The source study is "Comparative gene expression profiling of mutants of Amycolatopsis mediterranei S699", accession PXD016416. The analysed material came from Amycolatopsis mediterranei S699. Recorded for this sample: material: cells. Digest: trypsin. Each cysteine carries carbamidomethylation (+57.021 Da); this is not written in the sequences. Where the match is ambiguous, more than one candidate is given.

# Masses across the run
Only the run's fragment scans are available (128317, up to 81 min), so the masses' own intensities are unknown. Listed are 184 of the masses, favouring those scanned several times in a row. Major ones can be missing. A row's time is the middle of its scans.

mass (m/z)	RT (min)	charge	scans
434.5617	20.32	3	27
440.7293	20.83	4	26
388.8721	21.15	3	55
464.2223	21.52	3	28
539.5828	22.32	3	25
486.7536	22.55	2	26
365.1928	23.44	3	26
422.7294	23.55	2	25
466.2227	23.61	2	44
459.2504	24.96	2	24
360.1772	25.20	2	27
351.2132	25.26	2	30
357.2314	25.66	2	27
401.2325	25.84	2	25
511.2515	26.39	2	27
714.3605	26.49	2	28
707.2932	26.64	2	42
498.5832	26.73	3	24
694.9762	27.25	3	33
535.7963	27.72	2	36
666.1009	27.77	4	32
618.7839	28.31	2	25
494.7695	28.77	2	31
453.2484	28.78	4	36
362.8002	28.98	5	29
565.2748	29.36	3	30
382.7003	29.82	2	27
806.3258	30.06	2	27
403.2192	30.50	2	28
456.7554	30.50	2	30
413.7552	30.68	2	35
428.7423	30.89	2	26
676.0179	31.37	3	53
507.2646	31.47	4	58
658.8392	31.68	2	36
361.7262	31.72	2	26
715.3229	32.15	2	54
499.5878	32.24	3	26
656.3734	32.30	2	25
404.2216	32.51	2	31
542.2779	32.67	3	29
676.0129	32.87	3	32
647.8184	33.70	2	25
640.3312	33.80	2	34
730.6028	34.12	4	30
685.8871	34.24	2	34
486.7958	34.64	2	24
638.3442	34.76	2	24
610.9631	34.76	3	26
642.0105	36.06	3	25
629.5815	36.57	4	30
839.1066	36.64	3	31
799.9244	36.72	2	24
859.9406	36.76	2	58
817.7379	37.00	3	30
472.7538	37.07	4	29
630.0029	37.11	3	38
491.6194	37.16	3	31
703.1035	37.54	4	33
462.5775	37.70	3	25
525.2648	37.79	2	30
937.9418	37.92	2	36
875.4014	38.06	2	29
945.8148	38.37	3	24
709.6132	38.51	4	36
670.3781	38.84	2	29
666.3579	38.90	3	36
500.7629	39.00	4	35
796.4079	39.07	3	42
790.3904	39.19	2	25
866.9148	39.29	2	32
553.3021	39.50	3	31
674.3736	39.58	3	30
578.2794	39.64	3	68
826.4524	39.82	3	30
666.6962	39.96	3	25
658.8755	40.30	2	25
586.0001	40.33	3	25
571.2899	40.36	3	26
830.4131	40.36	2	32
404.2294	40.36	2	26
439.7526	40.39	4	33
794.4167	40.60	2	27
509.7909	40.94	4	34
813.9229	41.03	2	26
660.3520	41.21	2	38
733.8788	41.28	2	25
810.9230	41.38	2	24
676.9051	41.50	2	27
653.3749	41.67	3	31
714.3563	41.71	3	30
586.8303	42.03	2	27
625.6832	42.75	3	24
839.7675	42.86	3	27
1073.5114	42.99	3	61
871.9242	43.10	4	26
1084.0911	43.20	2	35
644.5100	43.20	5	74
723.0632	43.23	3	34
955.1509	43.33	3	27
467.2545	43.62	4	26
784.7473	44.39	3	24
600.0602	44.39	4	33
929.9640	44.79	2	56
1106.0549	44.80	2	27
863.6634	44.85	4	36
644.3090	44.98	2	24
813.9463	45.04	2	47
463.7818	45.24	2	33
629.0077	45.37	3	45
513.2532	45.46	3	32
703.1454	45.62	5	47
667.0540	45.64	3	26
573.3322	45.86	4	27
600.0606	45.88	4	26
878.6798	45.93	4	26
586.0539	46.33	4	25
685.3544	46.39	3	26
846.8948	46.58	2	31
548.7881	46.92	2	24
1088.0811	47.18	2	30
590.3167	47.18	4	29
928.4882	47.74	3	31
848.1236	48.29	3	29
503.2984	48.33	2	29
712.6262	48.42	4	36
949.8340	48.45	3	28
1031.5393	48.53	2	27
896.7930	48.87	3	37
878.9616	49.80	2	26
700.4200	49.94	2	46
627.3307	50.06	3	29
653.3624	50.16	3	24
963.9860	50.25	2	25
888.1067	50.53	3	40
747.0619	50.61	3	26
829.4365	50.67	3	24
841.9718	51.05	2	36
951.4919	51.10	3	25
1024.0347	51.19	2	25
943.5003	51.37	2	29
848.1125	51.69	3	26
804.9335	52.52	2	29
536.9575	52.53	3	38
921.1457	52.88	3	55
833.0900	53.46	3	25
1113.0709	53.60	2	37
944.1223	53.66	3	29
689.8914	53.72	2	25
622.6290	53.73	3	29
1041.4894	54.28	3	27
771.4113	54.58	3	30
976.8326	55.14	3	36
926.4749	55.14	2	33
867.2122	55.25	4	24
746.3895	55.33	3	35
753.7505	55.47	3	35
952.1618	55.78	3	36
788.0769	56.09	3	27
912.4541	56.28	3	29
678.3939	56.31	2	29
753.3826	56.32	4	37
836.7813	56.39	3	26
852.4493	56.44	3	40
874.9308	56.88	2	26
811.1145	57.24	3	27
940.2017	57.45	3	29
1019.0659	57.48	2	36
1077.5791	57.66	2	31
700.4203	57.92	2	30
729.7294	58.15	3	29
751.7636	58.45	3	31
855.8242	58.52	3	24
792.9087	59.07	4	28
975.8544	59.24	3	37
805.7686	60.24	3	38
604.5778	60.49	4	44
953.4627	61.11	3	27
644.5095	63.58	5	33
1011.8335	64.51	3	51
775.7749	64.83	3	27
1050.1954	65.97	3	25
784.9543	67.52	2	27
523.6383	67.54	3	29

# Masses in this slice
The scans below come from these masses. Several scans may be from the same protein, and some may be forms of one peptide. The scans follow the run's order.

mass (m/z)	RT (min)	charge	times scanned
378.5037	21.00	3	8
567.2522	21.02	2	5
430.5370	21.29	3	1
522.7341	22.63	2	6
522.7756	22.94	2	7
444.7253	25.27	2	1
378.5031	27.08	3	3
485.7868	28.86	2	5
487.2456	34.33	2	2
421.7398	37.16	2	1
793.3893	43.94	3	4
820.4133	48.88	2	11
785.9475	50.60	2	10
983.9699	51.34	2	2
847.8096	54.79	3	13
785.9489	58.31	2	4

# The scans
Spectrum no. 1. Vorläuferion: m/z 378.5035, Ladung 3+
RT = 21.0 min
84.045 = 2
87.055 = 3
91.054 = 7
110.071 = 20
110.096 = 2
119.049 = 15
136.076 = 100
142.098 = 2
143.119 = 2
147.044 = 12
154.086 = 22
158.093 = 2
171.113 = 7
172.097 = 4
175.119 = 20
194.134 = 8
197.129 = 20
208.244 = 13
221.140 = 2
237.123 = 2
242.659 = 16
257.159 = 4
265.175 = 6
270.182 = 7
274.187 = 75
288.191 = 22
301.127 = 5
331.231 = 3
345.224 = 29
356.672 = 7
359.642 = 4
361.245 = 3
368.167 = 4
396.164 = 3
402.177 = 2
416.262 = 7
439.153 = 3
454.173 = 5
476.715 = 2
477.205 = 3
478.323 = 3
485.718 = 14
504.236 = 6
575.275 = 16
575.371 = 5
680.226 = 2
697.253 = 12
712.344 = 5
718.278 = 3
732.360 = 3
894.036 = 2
Annotated peaks:
* 87.055 = immonium N
* 110.071 = immonium H
* 136.076 = immonium Y
* 158.093 = y1-NH3
* 175.119 = y1
* 257.159 = y2-NH3
* 274.187 = y2
* 356.672 = y6^2+
* 396.164 = int(GSNH)
* 439.153 = int(HADD)
* 476.715 = y9-H2O^2+
* 477.205 = y9-NH3^2+
* 485.718 = y9^2+
* 504.236 = y4
* 575.275 = y5
* 712.344 = y6
Potential peptides:
1) YGSNHADDVR | 99%
Protein: Alanine--tRNA ligase (alaS, A0A9R0NV71)
Probable second peptide in the scan: TYHSNDAAVR/3 at m/z 378.52, with y3 345.224, b3 402.177, y4 416.262, b6 718.278, y7 732.360

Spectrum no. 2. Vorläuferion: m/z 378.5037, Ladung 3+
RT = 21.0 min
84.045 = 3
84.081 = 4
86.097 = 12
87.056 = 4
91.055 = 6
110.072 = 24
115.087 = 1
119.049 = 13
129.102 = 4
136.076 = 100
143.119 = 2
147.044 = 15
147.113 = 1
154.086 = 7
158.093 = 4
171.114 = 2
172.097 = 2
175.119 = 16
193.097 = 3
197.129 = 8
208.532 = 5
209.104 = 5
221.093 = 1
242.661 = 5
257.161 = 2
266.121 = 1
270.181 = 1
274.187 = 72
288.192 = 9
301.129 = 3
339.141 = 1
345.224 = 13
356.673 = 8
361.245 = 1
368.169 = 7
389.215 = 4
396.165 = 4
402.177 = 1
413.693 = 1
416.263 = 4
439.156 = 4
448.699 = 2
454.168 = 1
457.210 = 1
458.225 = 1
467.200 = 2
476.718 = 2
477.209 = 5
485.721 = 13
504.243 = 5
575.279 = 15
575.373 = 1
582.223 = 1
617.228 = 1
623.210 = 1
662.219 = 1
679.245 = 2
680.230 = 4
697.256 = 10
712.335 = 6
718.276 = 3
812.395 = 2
Same precursor as scan 1 and at about the same time. Shared peaks include that scan's y1, y2, y4, y5, y6, y6^2+ and y9^2+.
Annotated peaks:
* 87.056 = immonium N
* 110.072 = immonium H
* 136.076 = immonium Y
* 158.093 = y1-NH3
* 175.119 = y1
* 193.097 = a2
* 209.104 = int(HA)
* 221.093 = b2
* 257.161 = y2-NH3
* 274.187 = y2
* 339.141 = int(SNH)
* 356.673 = y6^2+
* 389.215 = y3
* 396.165 = int(GSNH)
* 413.693 = y7^2+
* 439.156 = int(HADD)
* 448.699 = y8-NH3^2+
* 457.210 = y8^2+
* 476.718 = y9-H2O^2+
* 477.209 = y9-NH3^2+
* 485.721 = y9^2+
* 504.243 = y4
* 575.279 = y5
* 712.335 = y6
Potential peptides:
1) YGSNHADDVR | 99%
Protein: Alanine--tRNA ligase (alaS, A0A9R0NV71)
Probable second peptide in the scan: TYHSNDAAVR/3 at m/z 378.52, with y3 345.224, b3 402.177, y4 416.263, b6 718.276

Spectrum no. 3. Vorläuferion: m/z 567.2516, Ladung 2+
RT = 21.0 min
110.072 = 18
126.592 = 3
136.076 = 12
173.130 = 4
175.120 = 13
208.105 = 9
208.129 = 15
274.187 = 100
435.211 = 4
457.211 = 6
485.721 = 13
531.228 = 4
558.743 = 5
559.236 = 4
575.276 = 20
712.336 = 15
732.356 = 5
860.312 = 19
Same neutral mass as scan 1, at another charge and at about the same time. The peaks in common include that scan's y1, y2, y5, y6 and y9^2+.
Annotated peaks:
* 110.072 = immonium H
* 136.076 = immonium Y
* 175.120 = y1
* 274.187 = y2
* 457.211 = y8^2+
* 485.721 = y9^2+
* 531.228 = a5
* 558.743 = p-NH3^2+
* 559.236 = b5
* 575.276 = y5
* 712.336 = y6
* 860.312 = b8
Potential peptides:
1) YGSNHADDVR | 99%
Protein: Alanine--tRNA ligase (alaS, A0A9R0NV71)

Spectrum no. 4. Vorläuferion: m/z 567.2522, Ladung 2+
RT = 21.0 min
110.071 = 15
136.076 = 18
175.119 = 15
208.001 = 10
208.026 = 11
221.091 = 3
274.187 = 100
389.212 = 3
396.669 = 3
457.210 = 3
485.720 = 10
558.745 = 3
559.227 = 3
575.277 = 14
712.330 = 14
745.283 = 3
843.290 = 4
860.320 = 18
The same neutral mass as scan 2, at another charge and at about the same time. Recurring here: that scan's b2, y1, y2, y3, y5, y6, y8^2+ and y9^2+.
Annotated peaks:
* 110.071 = immonium H
* 136.076 = immonium Y
* 175.119 = y1
* 221.091 = b2
* 274.187 = y2
* 389.212 = y3
* 457.210 = y8^2+
* 485.720 = y9^2+
* 558.745 = p-NH3^2+
* 559.227 = b5
* 575.277 = y5
* 712.330 = y6
* 745.283 = b7
* 843.290 = b8-NH3
* 860.320 = b8
Potential peptides:
1) YGSNHADDVR | 99%
Protein: Alanine--tRNA ligase (alaS, A0A9R0NV71)

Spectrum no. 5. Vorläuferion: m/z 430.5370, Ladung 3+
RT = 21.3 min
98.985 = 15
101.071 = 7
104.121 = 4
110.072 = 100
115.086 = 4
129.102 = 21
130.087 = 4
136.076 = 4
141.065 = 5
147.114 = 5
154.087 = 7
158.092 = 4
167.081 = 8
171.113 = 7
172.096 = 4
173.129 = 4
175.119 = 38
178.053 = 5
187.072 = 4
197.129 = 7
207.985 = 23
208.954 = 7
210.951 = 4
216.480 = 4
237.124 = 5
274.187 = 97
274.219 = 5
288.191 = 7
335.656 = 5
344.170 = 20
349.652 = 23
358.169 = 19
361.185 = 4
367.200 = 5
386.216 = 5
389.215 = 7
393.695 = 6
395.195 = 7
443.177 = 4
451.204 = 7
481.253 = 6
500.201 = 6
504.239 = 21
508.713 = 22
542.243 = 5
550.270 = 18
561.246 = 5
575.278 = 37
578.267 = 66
Against scan 4, the neutral mass is about 156.10 Da heavier. Recurring here: scan 4's y1, y2, y3 and y5.
Annotated peaks:
* 110.072 = immonium H
* 136.076 = immonium Y
* 158.092 = y1-NH3
* 175.119 = y1
* 187.072 = int(AD)
* 274.187 = y2
* 349.652 = b6-NH3^2+
* 358.169 = b6^2+
* 389.215 = y3
* 451.204 = b8^2+
* 500.201 = b9-NH3^2+
* 504.239 = y4
* 508.713 = b9^2+
* 550.270 = a5
* 561.246 = b5-NH3
* 575.278 = y5
* 578.267 = b5
Potential peptides:
1) RYGSNHADDVR | 99%
Protein: Alanine--tRNA ligase (alaS, A0A9R0NV71)

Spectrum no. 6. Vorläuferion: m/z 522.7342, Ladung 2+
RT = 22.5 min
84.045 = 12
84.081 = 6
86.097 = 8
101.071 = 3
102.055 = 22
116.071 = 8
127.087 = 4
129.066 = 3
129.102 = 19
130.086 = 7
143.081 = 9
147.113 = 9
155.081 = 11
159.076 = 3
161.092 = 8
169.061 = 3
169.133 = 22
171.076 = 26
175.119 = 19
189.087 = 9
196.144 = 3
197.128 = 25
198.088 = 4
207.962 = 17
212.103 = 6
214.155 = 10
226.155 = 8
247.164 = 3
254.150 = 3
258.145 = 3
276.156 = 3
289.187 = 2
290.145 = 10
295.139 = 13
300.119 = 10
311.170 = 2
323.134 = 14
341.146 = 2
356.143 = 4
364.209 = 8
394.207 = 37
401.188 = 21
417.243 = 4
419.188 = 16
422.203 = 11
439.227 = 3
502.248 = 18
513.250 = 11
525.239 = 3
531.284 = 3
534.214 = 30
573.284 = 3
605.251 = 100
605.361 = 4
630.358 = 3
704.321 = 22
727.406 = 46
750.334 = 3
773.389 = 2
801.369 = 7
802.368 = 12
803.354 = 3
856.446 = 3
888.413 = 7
Annotated peaks:
* 84.045 = immonium E-H2O
* 102.055 = a1
* 159.076 = a2
* 169.061 = b2-H2O
* 175.119 = y1
* 212.103 = int(GGP)
* 254.150 = int(GPV)
* 290.145 = y2
* 311.170 = int(GGPV)
* 323.134 = b4-H2O
* 341.146 = b4
* 401.188 = y7^2+
* 419.188 = y3
* 422.203 = b5-H2O
* 534.214 = y4
* 605.251 = y5
* 704.321 = y6
* 801.369 = y7
Potential peptides:
1) EGGPVADEDR | 99%
Protein: Alanine--tRNA ligase (alaS, A0A9R0NV71)

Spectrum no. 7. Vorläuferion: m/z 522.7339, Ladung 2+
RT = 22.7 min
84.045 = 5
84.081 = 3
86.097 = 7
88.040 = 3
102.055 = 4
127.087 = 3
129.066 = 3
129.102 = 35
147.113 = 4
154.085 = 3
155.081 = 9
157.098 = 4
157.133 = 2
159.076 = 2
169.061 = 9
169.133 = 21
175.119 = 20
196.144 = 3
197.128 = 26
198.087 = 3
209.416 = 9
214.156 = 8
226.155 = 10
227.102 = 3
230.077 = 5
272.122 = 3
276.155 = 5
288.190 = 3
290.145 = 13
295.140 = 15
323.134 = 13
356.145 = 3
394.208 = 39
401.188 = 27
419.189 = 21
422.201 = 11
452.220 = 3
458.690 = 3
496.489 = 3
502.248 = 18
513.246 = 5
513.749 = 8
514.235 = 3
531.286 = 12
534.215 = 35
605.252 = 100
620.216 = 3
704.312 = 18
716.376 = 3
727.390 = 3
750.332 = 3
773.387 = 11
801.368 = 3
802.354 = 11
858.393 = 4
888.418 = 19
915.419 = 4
Same precursor as scan 6 and at about the same time. Recurring here: that scan's y1, y2, y3, y4, y5, y6, y7 and y7^2+.
Annotated peaks:
* 84.045 = immonium E-H2O
* 88.040 = immonium D
* 102.055 = a1
* 127.087 = int(GP-CO)
* 155.081 = int(GP)
* 159.076 = a2
* 169.061 = b2-H2O
* 169.133 = int(PV-CO)
* 175.119 = y1
* 197.128 = int(PV)
* 290.145 = y2
* 323.134 = b4-H2O
* 401.188 = y7^2+
* 419.189 = y3
* 422.201 = b5-H2O
* 534.215 = y4
* 605.252 = y5
* 704.312 = y6
* 801.368 = y7
* 858.393 = y8
* 915.419 = y9
Potential peptides:
1) EGGPVADEDR | 99%
Protein: Alanine--tRNA ligase (alaS, A0A9R0NV71)
Probable second peptide in the scan: GVDGGQGEAVR/2 at m/z 522.76, with b2 157.098, b3 272.122, y5 531.286, y8 773.387, y9 888.418

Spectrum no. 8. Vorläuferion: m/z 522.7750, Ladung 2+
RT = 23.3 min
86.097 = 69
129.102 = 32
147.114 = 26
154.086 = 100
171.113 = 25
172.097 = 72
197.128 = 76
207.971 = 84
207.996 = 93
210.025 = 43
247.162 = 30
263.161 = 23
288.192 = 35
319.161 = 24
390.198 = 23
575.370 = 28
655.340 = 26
Annotated peaks:
* 86.097 = immonium L/I
* 129.102 = y1-H2O
* 147.114 = y1
* 319.161 = y3
* 390.198 = y4
* 655.340 = b7
Potential peptides:
1) RGGGDVLAGDK | 90%
Protein: Alanine--tRNA ligase (alaS, A0A9R0NV71)

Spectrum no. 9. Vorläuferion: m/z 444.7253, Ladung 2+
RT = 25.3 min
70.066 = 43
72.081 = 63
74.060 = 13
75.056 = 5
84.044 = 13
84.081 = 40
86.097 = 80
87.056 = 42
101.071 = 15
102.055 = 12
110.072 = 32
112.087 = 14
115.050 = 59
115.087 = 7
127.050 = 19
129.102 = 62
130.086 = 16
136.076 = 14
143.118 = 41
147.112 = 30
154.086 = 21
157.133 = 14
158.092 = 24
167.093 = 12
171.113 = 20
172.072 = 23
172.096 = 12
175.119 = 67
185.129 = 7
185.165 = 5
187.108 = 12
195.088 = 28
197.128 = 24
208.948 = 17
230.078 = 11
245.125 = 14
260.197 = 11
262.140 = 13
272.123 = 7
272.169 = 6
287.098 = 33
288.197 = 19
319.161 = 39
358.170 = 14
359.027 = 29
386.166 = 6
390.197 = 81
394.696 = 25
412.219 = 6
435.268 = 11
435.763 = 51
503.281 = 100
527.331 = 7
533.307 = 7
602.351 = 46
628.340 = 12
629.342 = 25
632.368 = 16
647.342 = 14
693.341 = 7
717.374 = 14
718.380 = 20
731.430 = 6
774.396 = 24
Relative to scan 8, the neutral mass is about 156.10 Da lighter. The peaks in common include that scan's y1, y3 and y4.
Annotated peaks:
* 72.081 = immonium V
* 84.081 = immonium K-NH3
* 86.097 = immonium L/I
* 87.056 = a2
* 115.050 = b2
* 129.102 = y1-H2O
* 130.086 = y1-NH3
* 147.112 = y1
* 157.133 = int(LA-CO)
* 172.072 = b3
* 185.129 = int(LA)
* 230.078 = int(GGD)
* 262.140 = y2
* 272.123 = int(GDV)
* 287.098 = b4
* 319.161 = y3
* 358.170 = a5
* 386.166 = b5
* 390.197 = y4
* 503.281 = y5
* 602.351 = y6
* 717.374 = y7
* 774.396 = y8
Potential peptides:
1) GGGDVLAGDK | 99%
Protein: Alanine--tRNA ligase (alaS, A0A9R0NV71)

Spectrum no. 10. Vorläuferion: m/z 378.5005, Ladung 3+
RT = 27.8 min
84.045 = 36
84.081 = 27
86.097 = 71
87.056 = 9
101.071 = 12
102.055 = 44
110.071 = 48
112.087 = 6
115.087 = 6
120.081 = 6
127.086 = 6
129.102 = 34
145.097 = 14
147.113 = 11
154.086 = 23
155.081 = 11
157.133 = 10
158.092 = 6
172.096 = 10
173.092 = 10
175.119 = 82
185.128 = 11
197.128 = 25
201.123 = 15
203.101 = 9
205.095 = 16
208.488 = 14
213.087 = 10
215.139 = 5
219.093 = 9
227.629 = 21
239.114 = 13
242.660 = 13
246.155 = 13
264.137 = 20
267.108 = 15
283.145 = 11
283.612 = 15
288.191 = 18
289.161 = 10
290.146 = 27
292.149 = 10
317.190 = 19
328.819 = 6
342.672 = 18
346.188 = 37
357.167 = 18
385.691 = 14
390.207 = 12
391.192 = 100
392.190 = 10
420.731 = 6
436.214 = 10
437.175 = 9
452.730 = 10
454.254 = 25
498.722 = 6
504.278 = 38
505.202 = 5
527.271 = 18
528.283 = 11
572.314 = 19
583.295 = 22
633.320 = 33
Annotated peaks:
* 84.045 = immonium E-H2O
* 86.097 = immonium L/I
* 102.055 = immonium E
* 110.071 = immonium H
* 112.087 = immonium R-NH3
* 158.092 = y1-NH3
* 175.119 = y1
* 290.146 = y2
* 357.167 = p-CH4SO^3+
* 385.691 = y6^2+
* 391.192 = y3
* 436.214 = y7^2+
* 437.175 = b4-CH4SO
* 504.278 = y4
* 633.320 = y5
Potential peptides:
1) M[+15.9949]DTHEITDR | 99%
Protein: Alanine--tRNA ligase (alaS, A0A9R0NV71)

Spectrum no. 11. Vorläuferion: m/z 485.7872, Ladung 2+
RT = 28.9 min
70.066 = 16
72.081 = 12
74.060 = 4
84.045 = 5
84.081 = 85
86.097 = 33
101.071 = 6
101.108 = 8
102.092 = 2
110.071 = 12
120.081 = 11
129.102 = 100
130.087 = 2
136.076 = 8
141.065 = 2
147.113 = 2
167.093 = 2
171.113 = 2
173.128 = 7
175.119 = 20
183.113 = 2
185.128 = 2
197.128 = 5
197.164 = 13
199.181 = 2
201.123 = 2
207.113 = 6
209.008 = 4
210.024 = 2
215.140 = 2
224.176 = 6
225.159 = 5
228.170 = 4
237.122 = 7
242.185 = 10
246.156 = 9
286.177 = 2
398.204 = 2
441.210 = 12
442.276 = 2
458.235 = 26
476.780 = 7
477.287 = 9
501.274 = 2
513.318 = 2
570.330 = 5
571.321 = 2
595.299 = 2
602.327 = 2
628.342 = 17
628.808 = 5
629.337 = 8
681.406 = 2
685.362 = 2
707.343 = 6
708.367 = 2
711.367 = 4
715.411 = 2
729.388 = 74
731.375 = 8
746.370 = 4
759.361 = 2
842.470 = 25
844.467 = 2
Annotated peaks:
* 70.066 = immonium P
* 74.060 = immonium T
* 84.045 = immonium E-H2O
* 84.081 = immonium K-NH3
* 86.097 = immonium L/I
* 101.108 = a1
* 171.113 = int(GL)
* 175.119 = y1
* 197.128 = int(LT-H2O)
* 215.140 = int(LT)
* 224.176 = b2-H2O
* 225.159 = b2-NH3
* 242.185 = b2
* 441.210 = y4-NH3
* 458.235 = y4
* 476.780 = p-H2O^2+
* 571.321 = y5
* 628.342 = y6
* 729.388 = y7
* 842.470 = y8
Potential peptides:
1) KLTGLPGER | 99%
Protein: Alanine--tRNA ligase (alaS, A0A9R0NV71)

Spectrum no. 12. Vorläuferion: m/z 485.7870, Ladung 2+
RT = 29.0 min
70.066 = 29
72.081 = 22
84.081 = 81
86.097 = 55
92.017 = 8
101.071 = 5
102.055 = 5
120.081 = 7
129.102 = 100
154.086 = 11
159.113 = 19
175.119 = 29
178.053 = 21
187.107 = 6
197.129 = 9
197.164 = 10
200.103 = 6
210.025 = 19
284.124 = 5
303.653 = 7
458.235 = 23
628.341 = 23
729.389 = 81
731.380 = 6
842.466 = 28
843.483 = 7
The same precursor as scan 11 and at about the same time. The peaks in common include that scan's y1, y4, y6, y7 and y8.
Annotated peaks:
* 70.066 = immonium P
* 84.081 = immonium K-NH3
* 86.097 = immonium L/I
* 102.055 = immonium E
* 175.119 = y1
* 284.124 = int(PGE)
* 458.235 = y4
* 628.341 = y6
* 729.389 = y7
* 842.466 = y8
Potential peptides:
1) KLTGLPGER | 99%
Protein: Alanine--tRNA ligase (alaS, A0A9R0NV71)

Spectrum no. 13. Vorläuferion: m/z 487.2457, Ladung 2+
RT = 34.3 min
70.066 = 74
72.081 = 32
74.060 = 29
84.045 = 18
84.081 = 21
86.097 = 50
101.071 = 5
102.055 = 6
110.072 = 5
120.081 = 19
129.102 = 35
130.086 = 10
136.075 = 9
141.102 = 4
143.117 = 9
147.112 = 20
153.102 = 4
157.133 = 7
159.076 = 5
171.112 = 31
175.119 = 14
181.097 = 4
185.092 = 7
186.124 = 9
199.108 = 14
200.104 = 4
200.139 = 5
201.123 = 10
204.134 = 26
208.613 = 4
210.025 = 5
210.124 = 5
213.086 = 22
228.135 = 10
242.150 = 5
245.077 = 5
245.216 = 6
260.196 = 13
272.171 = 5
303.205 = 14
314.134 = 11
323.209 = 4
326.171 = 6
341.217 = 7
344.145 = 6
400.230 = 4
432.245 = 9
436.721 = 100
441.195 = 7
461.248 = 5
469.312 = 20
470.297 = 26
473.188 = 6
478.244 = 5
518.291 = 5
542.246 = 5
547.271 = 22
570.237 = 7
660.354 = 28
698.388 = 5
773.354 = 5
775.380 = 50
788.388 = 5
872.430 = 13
Annotated peaks:
* 70.066 = immonium P
* 72.081 = immonium V
* 74.060 = a1
* 84.045 = immonium E-H2O
* 84.081 = immonium K-NH3
* 86.097 = immonium L/I
* 102.055 = immonium E
* 129.102 = y1-H2O
* 130.086 = y1-NH3
* 147.112 = y1
* 171.112 = a2
* 181.097 = b2-H2O
* 185.092 = int(PD-CO)
* 186.124 = y2-H2O
* 199.108 = b2
* 204.134 = y2
* 213.086 = int(PD)
* 245.077 = int(DE)
* 303.205 = y3
* 314.134 = b3
* 326.171 = int(PDI)
* 344.145 = int(DID)
* 432.245 = y4
* 436.721 = y8^2+
* 441.195 = int(PDID)
* 473.188 = int(DIDE)
* 478.244 = p-H2O^2+
* 542.246 = b5
* 547.271 = y5
* 570.237 = int(PDIDE)
* 660.354 = y6
* 775.380 = y7
* 872.430 = y8
Potential peptides:
1) TPDIDEVGK | 99%
Protein: Alanine--tRNA ligase (alaS, A0A9R0NV71)

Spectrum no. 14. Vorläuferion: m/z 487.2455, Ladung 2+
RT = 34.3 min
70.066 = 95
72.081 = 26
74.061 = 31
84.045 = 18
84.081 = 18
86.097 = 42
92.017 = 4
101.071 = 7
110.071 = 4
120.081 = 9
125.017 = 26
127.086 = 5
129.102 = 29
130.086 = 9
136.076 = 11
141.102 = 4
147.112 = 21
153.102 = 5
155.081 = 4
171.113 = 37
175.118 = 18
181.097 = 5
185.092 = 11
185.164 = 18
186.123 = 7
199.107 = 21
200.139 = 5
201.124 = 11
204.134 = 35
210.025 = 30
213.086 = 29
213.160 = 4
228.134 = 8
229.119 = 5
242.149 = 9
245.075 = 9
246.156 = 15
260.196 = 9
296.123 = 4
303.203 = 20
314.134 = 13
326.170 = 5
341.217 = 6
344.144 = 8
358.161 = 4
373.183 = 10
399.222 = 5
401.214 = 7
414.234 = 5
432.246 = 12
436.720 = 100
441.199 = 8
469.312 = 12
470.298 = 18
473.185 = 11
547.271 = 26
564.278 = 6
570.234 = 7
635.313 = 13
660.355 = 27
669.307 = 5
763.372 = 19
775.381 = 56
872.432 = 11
The same precursor as scan 13 and at about the same time. The peaks in common include scan 13's y2, y3, y4, y5, y6, y7, y8 and y8^2+.
Annotated peaks:
* 70.066 = immonium P
* 72.081 = immonium V
* 74.061 = a1
* 84.045 = immonium E-H2O
* 84.081 = immonium K-NH3
* 86.097 = immonium L/I
* 129.102 = y1-H2O
* 130.086 = y1-NH3
* 147.112 = y1
* 171.113 = a2
* 181.097 = b2-H2O
* 185.092 = int(PD-CO)
* 186.123 = y2-H2O
* 199.107 = b2
* 201.124 = int(DI-CO)
* 204.134 = y2
* 213.086 = int(PD)
* 229.119 = int(DI)
* 245.075 = int(DE)
* 296.123 = b3-H2O
* 303.203 = y3
* 314.134 = b3
* 326.170 = int(PDI)
* 344.144 = int(DID)
* 358.161 = int(IDE)
* 414.234 = y4-H2O
* 432.246 = y4
* 436.720 = y8^2+
* 441.199 = int(PDID)
* 473.185 = int(DIDE)
* 547.271 = y5
* 660.355 = y6
* 669.307 = int(PDIDEV)
* 775.381 = y7
* 872.432 = y8
Potential peptides:
1) TPDIDEVGK | 99%
Protein: Alanine--tRNA ligase (alaS, A0A9R0NV71)

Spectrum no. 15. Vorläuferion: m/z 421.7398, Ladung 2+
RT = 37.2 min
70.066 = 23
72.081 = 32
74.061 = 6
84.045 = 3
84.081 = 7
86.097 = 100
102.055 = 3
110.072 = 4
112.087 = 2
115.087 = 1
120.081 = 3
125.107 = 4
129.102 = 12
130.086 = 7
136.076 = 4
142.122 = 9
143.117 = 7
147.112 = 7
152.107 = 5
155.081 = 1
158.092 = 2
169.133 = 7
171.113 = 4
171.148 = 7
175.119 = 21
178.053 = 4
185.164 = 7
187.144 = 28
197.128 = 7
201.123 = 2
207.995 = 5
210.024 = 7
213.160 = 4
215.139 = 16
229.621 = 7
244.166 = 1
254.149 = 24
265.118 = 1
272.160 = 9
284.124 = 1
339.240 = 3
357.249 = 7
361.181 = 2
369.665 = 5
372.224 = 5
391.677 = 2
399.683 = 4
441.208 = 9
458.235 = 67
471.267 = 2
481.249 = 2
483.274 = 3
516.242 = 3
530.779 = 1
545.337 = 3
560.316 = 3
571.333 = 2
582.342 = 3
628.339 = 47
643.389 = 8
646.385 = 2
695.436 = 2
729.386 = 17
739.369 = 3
Against scan 12, the neutral mass is about 128.09 Da lighter. Shared peaks include scan 12's y1, y4, y6 and y7.
Annotated peaks:
* 70.066 = immonium P
* 74.061 = immonium T
* 84.045 = immonium E-H2O
* 86.097 = immonium L/I
* 102.055 = immonium E
* 112.087 = immonium R-NH3
* 143.117 = int(GL-CO)
* 155.081 = int(PG)
* 158.092 = y1-NH3
* 171.113 = int(GL)
* 175.119 = y1
* 187.144 = a2
* 197.128 = b2-H2O
* 215.139 = b2
* 229.621 = y4^2+
* 244.166 = a3
* 254.149 = b3-H2O
* 272.160 = b3
* 284.124 = int(PGE)
* 361.181 = y3
* 441.208 = y4-NH3
* 458.235 = y4
* 628.339 = y6
* 729.386 = y7
Potential peptides:
1) LTGLPGER | 99%
Protein: Alanine--tRNA ligase (alaS, A0A9R0NV71)

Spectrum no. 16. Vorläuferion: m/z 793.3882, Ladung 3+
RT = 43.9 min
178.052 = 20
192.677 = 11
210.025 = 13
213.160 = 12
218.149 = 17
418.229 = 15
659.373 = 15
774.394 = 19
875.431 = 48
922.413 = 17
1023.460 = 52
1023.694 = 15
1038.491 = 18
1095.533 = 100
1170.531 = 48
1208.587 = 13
Annotated peaks:
* 213.160 = b2
* 218.149 = y2
* 418.229 = y4
* 659.373 = y6
* 774.394 = y7
* 875.431 = y8
* 1023.460 = b9
* 1038.491 = y9
* 1095.533 = y10
* 1170.531 = b10
* 1208.587 = y11
Potential peptides:
1) VLEQHGETEFLGYTDLQAEAK | 99%
Protein: Alanine--tRNA ligase (alaS, A0A9R0NV71)

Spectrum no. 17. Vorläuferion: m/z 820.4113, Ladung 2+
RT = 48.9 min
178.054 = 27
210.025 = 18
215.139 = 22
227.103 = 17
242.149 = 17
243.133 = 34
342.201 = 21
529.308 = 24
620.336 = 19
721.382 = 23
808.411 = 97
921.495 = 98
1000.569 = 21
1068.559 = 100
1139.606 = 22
Annotated peaks:
* 215.139 = a2
* 243.133 = b2
* 620.336 = y6
* 721.382 = y7
* 808.411 = y8
* 921.495 = y9
* 1068.559 = y10
* 1139.606 = y11
Potential peptides:
1) IEEEAFLSTLTSGSR | 99%
Protein: Alanine--tRNA ligase (alaS, A0A9R0NV71)

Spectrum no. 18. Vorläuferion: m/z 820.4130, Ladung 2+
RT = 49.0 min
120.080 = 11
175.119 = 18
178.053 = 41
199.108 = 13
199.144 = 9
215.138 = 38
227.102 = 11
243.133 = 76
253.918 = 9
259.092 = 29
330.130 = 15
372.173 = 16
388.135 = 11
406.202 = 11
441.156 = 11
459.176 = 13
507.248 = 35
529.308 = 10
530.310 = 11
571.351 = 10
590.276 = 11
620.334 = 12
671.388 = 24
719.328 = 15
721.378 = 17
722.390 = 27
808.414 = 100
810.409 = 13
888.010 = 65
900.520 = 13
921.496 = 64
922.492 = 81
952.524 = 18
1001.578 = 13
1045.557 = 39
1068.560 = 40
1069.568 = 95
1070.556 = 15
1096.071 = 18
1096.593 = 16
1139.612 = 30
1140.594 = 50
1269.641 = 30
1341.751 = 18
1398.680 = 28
Same precursor as scan 17 and at about the same time. Recurring here: scan 17's b2, y6, y7, y8, y9, y10 and y11.
Annotated peaks:
* 120.080 = immonium F
* 175.119 = y1
* 215.138 = a2
* 243.133 = b2
* 330.130 = int(EEA)
* 372.173 = b3
* 388.135 = int(EEE)
* 406.202 = y4
* 507.248 = y5
* 620.334 = y6
* 719.328 = b6
* 721.378 = y7
* 808.414 = y8
* 921.496 = y9
* 1068.560 = y10
* 1139.612 = y11
Potential peptides:
1) IEEEAFLSTLTSGSR | 99%
Protein: Alanine--tRNA ligase (alaS, A0A9R0NV71)

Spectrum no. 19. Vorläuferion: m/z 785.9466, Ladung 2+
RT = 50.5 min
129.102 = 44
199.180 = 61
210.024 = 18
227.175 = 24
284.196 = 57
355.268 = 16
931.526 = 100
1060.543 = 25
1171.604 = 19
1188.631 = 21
Annotated peaks:
* 129.102 = y1-H2O
* 199.180 = a2
* 227.175 = b2
* 284.196 = b3
* 931.526 = y8
* 1171.604 = y10-NH3
* 1188.631 = y10
Potential peptides:
1) LLGVQEPVLQEFAK | 90%
Protein: Alanine--tRNA ligase (alaS, A0A9R0NV71)

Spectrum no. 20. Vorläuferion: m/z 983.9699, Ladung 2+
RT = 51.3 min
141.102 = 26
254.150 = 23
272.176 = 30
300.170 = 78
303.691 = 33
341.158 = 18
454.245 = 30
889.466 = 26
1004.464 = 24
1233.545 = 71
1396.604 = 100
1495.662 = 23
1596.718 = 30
Annotated peaks:
* 272.176 = a2
* 300.170 = b2
* 454.245 = b4-H2O
* 889.466 = y8
* 1004.464 = y9
* 1233.545 = y11
* 1396.604 = y12
* 1495.662 = y13
* 1596.718 = y14
Potential peptides:
1) IWATVYNDDSEAAGLWR | 90%
Protein: Alanine--tRNA ligase (alaS, A0A9R0NV71)

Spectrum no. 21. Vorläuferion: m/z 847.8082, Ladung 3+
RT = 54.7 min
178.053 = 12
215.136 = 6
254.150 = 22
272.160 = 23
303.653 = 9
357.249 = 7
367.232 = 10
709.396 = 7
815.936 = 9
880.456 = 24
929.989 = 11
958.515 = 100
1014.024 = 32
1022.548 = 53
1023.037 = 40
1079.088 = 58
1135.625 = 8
Annotated peaks:
* 254.150 = b3-H2O
* 272.160 = b3
* 367.232 = b4-H2O
* 709.396 = y12^2+
* 815.936 = y14^2+
* 880.456 = y15^2+
* 929.989 = y16^2+
* 958.515 = y17^2+
* 1014.024 = y18-NH3^2+
* 1022.548 = y18^2+
* 1079.088 = y19^2+
* 1135.625 = y20^2+
Potential peptides:
1) VATILQGVENVYETDLVRPVIGR | 90%
Protein: Alanine--tRNA ligase (alaS, A0A9R0NV71)

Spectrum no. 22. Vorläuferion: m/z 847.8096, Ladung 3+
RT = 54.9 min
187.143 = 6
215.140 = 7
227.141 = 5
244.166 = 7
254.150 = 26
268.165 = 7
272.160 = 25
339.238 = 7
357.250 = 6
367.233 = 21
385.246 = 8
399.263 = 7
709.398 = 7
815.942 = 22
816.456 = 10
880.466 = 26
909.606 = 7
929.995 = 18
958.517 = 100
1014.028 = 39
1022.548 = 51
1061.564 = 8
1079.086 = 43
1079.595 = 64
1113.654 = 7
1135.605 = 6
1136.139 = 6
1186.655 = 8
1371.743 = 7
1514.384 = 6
The same precursor as scan 21 and at about the same time. The peaks in common include scan 21's b3, y12^2+, y14^2+, y15^2+, y16^2+, y17^2+, y18^2+ and y19^2+.
Annotated peaks:
* 187.143 = int(TI-CO)
* 215.140 = int(TI)
* 244.166 = a3
* 254.150 = b3-H2O
* 272.160 = b3
* 357.250 = a4
* 367.233 = b4-H2O
* 385.246 = b4
* 399.263 = int(ATIL)
* 709.398 = y12^2+
* 815.942 = y14^2+
* 880.466 = y15^2+
* 909.606 = y8
* 929.995 = y16^2+
* 958.517 = y17^2+
* 1014.028 = y18-NH3^2+
* 1022.548 = y18^2+
* 1079.086 = y19^2+
* 1079.595 = y19^2+ isotope
Potential peptides:
1) VATILQGVENVYETDLVRPVIGR | 90%
Protein: Alanine--tRNA ligase (alaS, A0A9R0NV71)

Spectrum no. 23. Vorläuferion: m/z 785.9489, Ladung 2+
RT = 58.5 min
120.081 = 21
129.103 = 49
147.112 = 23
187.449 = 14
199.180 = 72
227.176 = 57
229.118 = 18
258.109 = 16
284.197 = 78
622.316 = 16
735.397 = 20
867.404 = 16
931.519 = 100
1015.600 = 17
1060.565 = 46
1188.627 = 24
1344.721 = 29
The same precursor as scan 19, but 8 min later. The peaks in common include that scan's b2, b3, y8 and y10.
Annotated peaks:
* 120.081 = immonium F
* 129.103 = y1-H2O
* 147.112 = y1
* 199.180 = a2
* 227.176 = b2
* 258.109 = int(QE)
* 284.197 = b3
* 622.316 = y5
* 735.397 = y6
* 931.519 = y8
* 1060.565 = y9
* 1188.627 = y10
* 1344.721 = y12
Potential peptides:
1) LLGVQEPVLQEFAK | 99%
Protein: Alanine--tRNA ligase (alaS, A0A9R0NV71)

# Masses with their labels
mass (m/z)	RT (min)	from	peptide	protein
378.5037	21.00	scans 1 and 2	YGSNHADDVR	alaS
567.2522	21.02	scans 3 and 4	YGSNHADDVR	alaS
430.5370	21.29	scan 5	RYGSNHADDVR	alaS
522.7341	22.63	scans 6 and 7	EGGPVADEDR	alaS
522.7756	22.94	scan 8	RGGGDVLAGDK	alaS
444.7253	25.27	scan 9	GGGDVLAGDK	alaS
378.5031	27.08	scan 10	M[+15.9949]DTHEITDR	alaS
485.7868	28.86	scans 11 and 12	KLTGLPGER	alaS
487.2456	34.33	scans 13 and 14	TPDIDEVGK	alaS
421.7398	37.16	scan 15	LTGLPGER	alaS
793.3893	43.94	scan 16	VLEQHGETEFLGYTDLQAEAK	alaS
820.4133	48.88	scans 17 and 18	IEEEAFLSTLTSGSR	alaS
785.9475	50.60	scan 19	LLGVQEPVLQEFAK	alaS
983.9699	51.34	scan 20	IWATVYNDDSEAAGLWR	alaS
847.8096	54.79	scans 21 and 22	VATILQGVENVYETDLVRPVIGR	alaS
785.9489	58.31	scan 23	LLGVQEPVLQEFAK	alaS

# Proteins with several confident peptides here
- Scans 1, 2, 3, 4, 5, 6, 7, 8, 9, 10, 11, 12, 13, 14, 15, 16, 17, 18, 19, 20, 21, 22 and 23: 14 peptides of Alanine--tRNA ligase (alaS, A0A9R0NV71). These scans cover residues 1-9, 68-76, 124-149, 185-194, 237-259, 267-277, 320-333, 359-373, 384-394 and 456-476 of its 886 residues.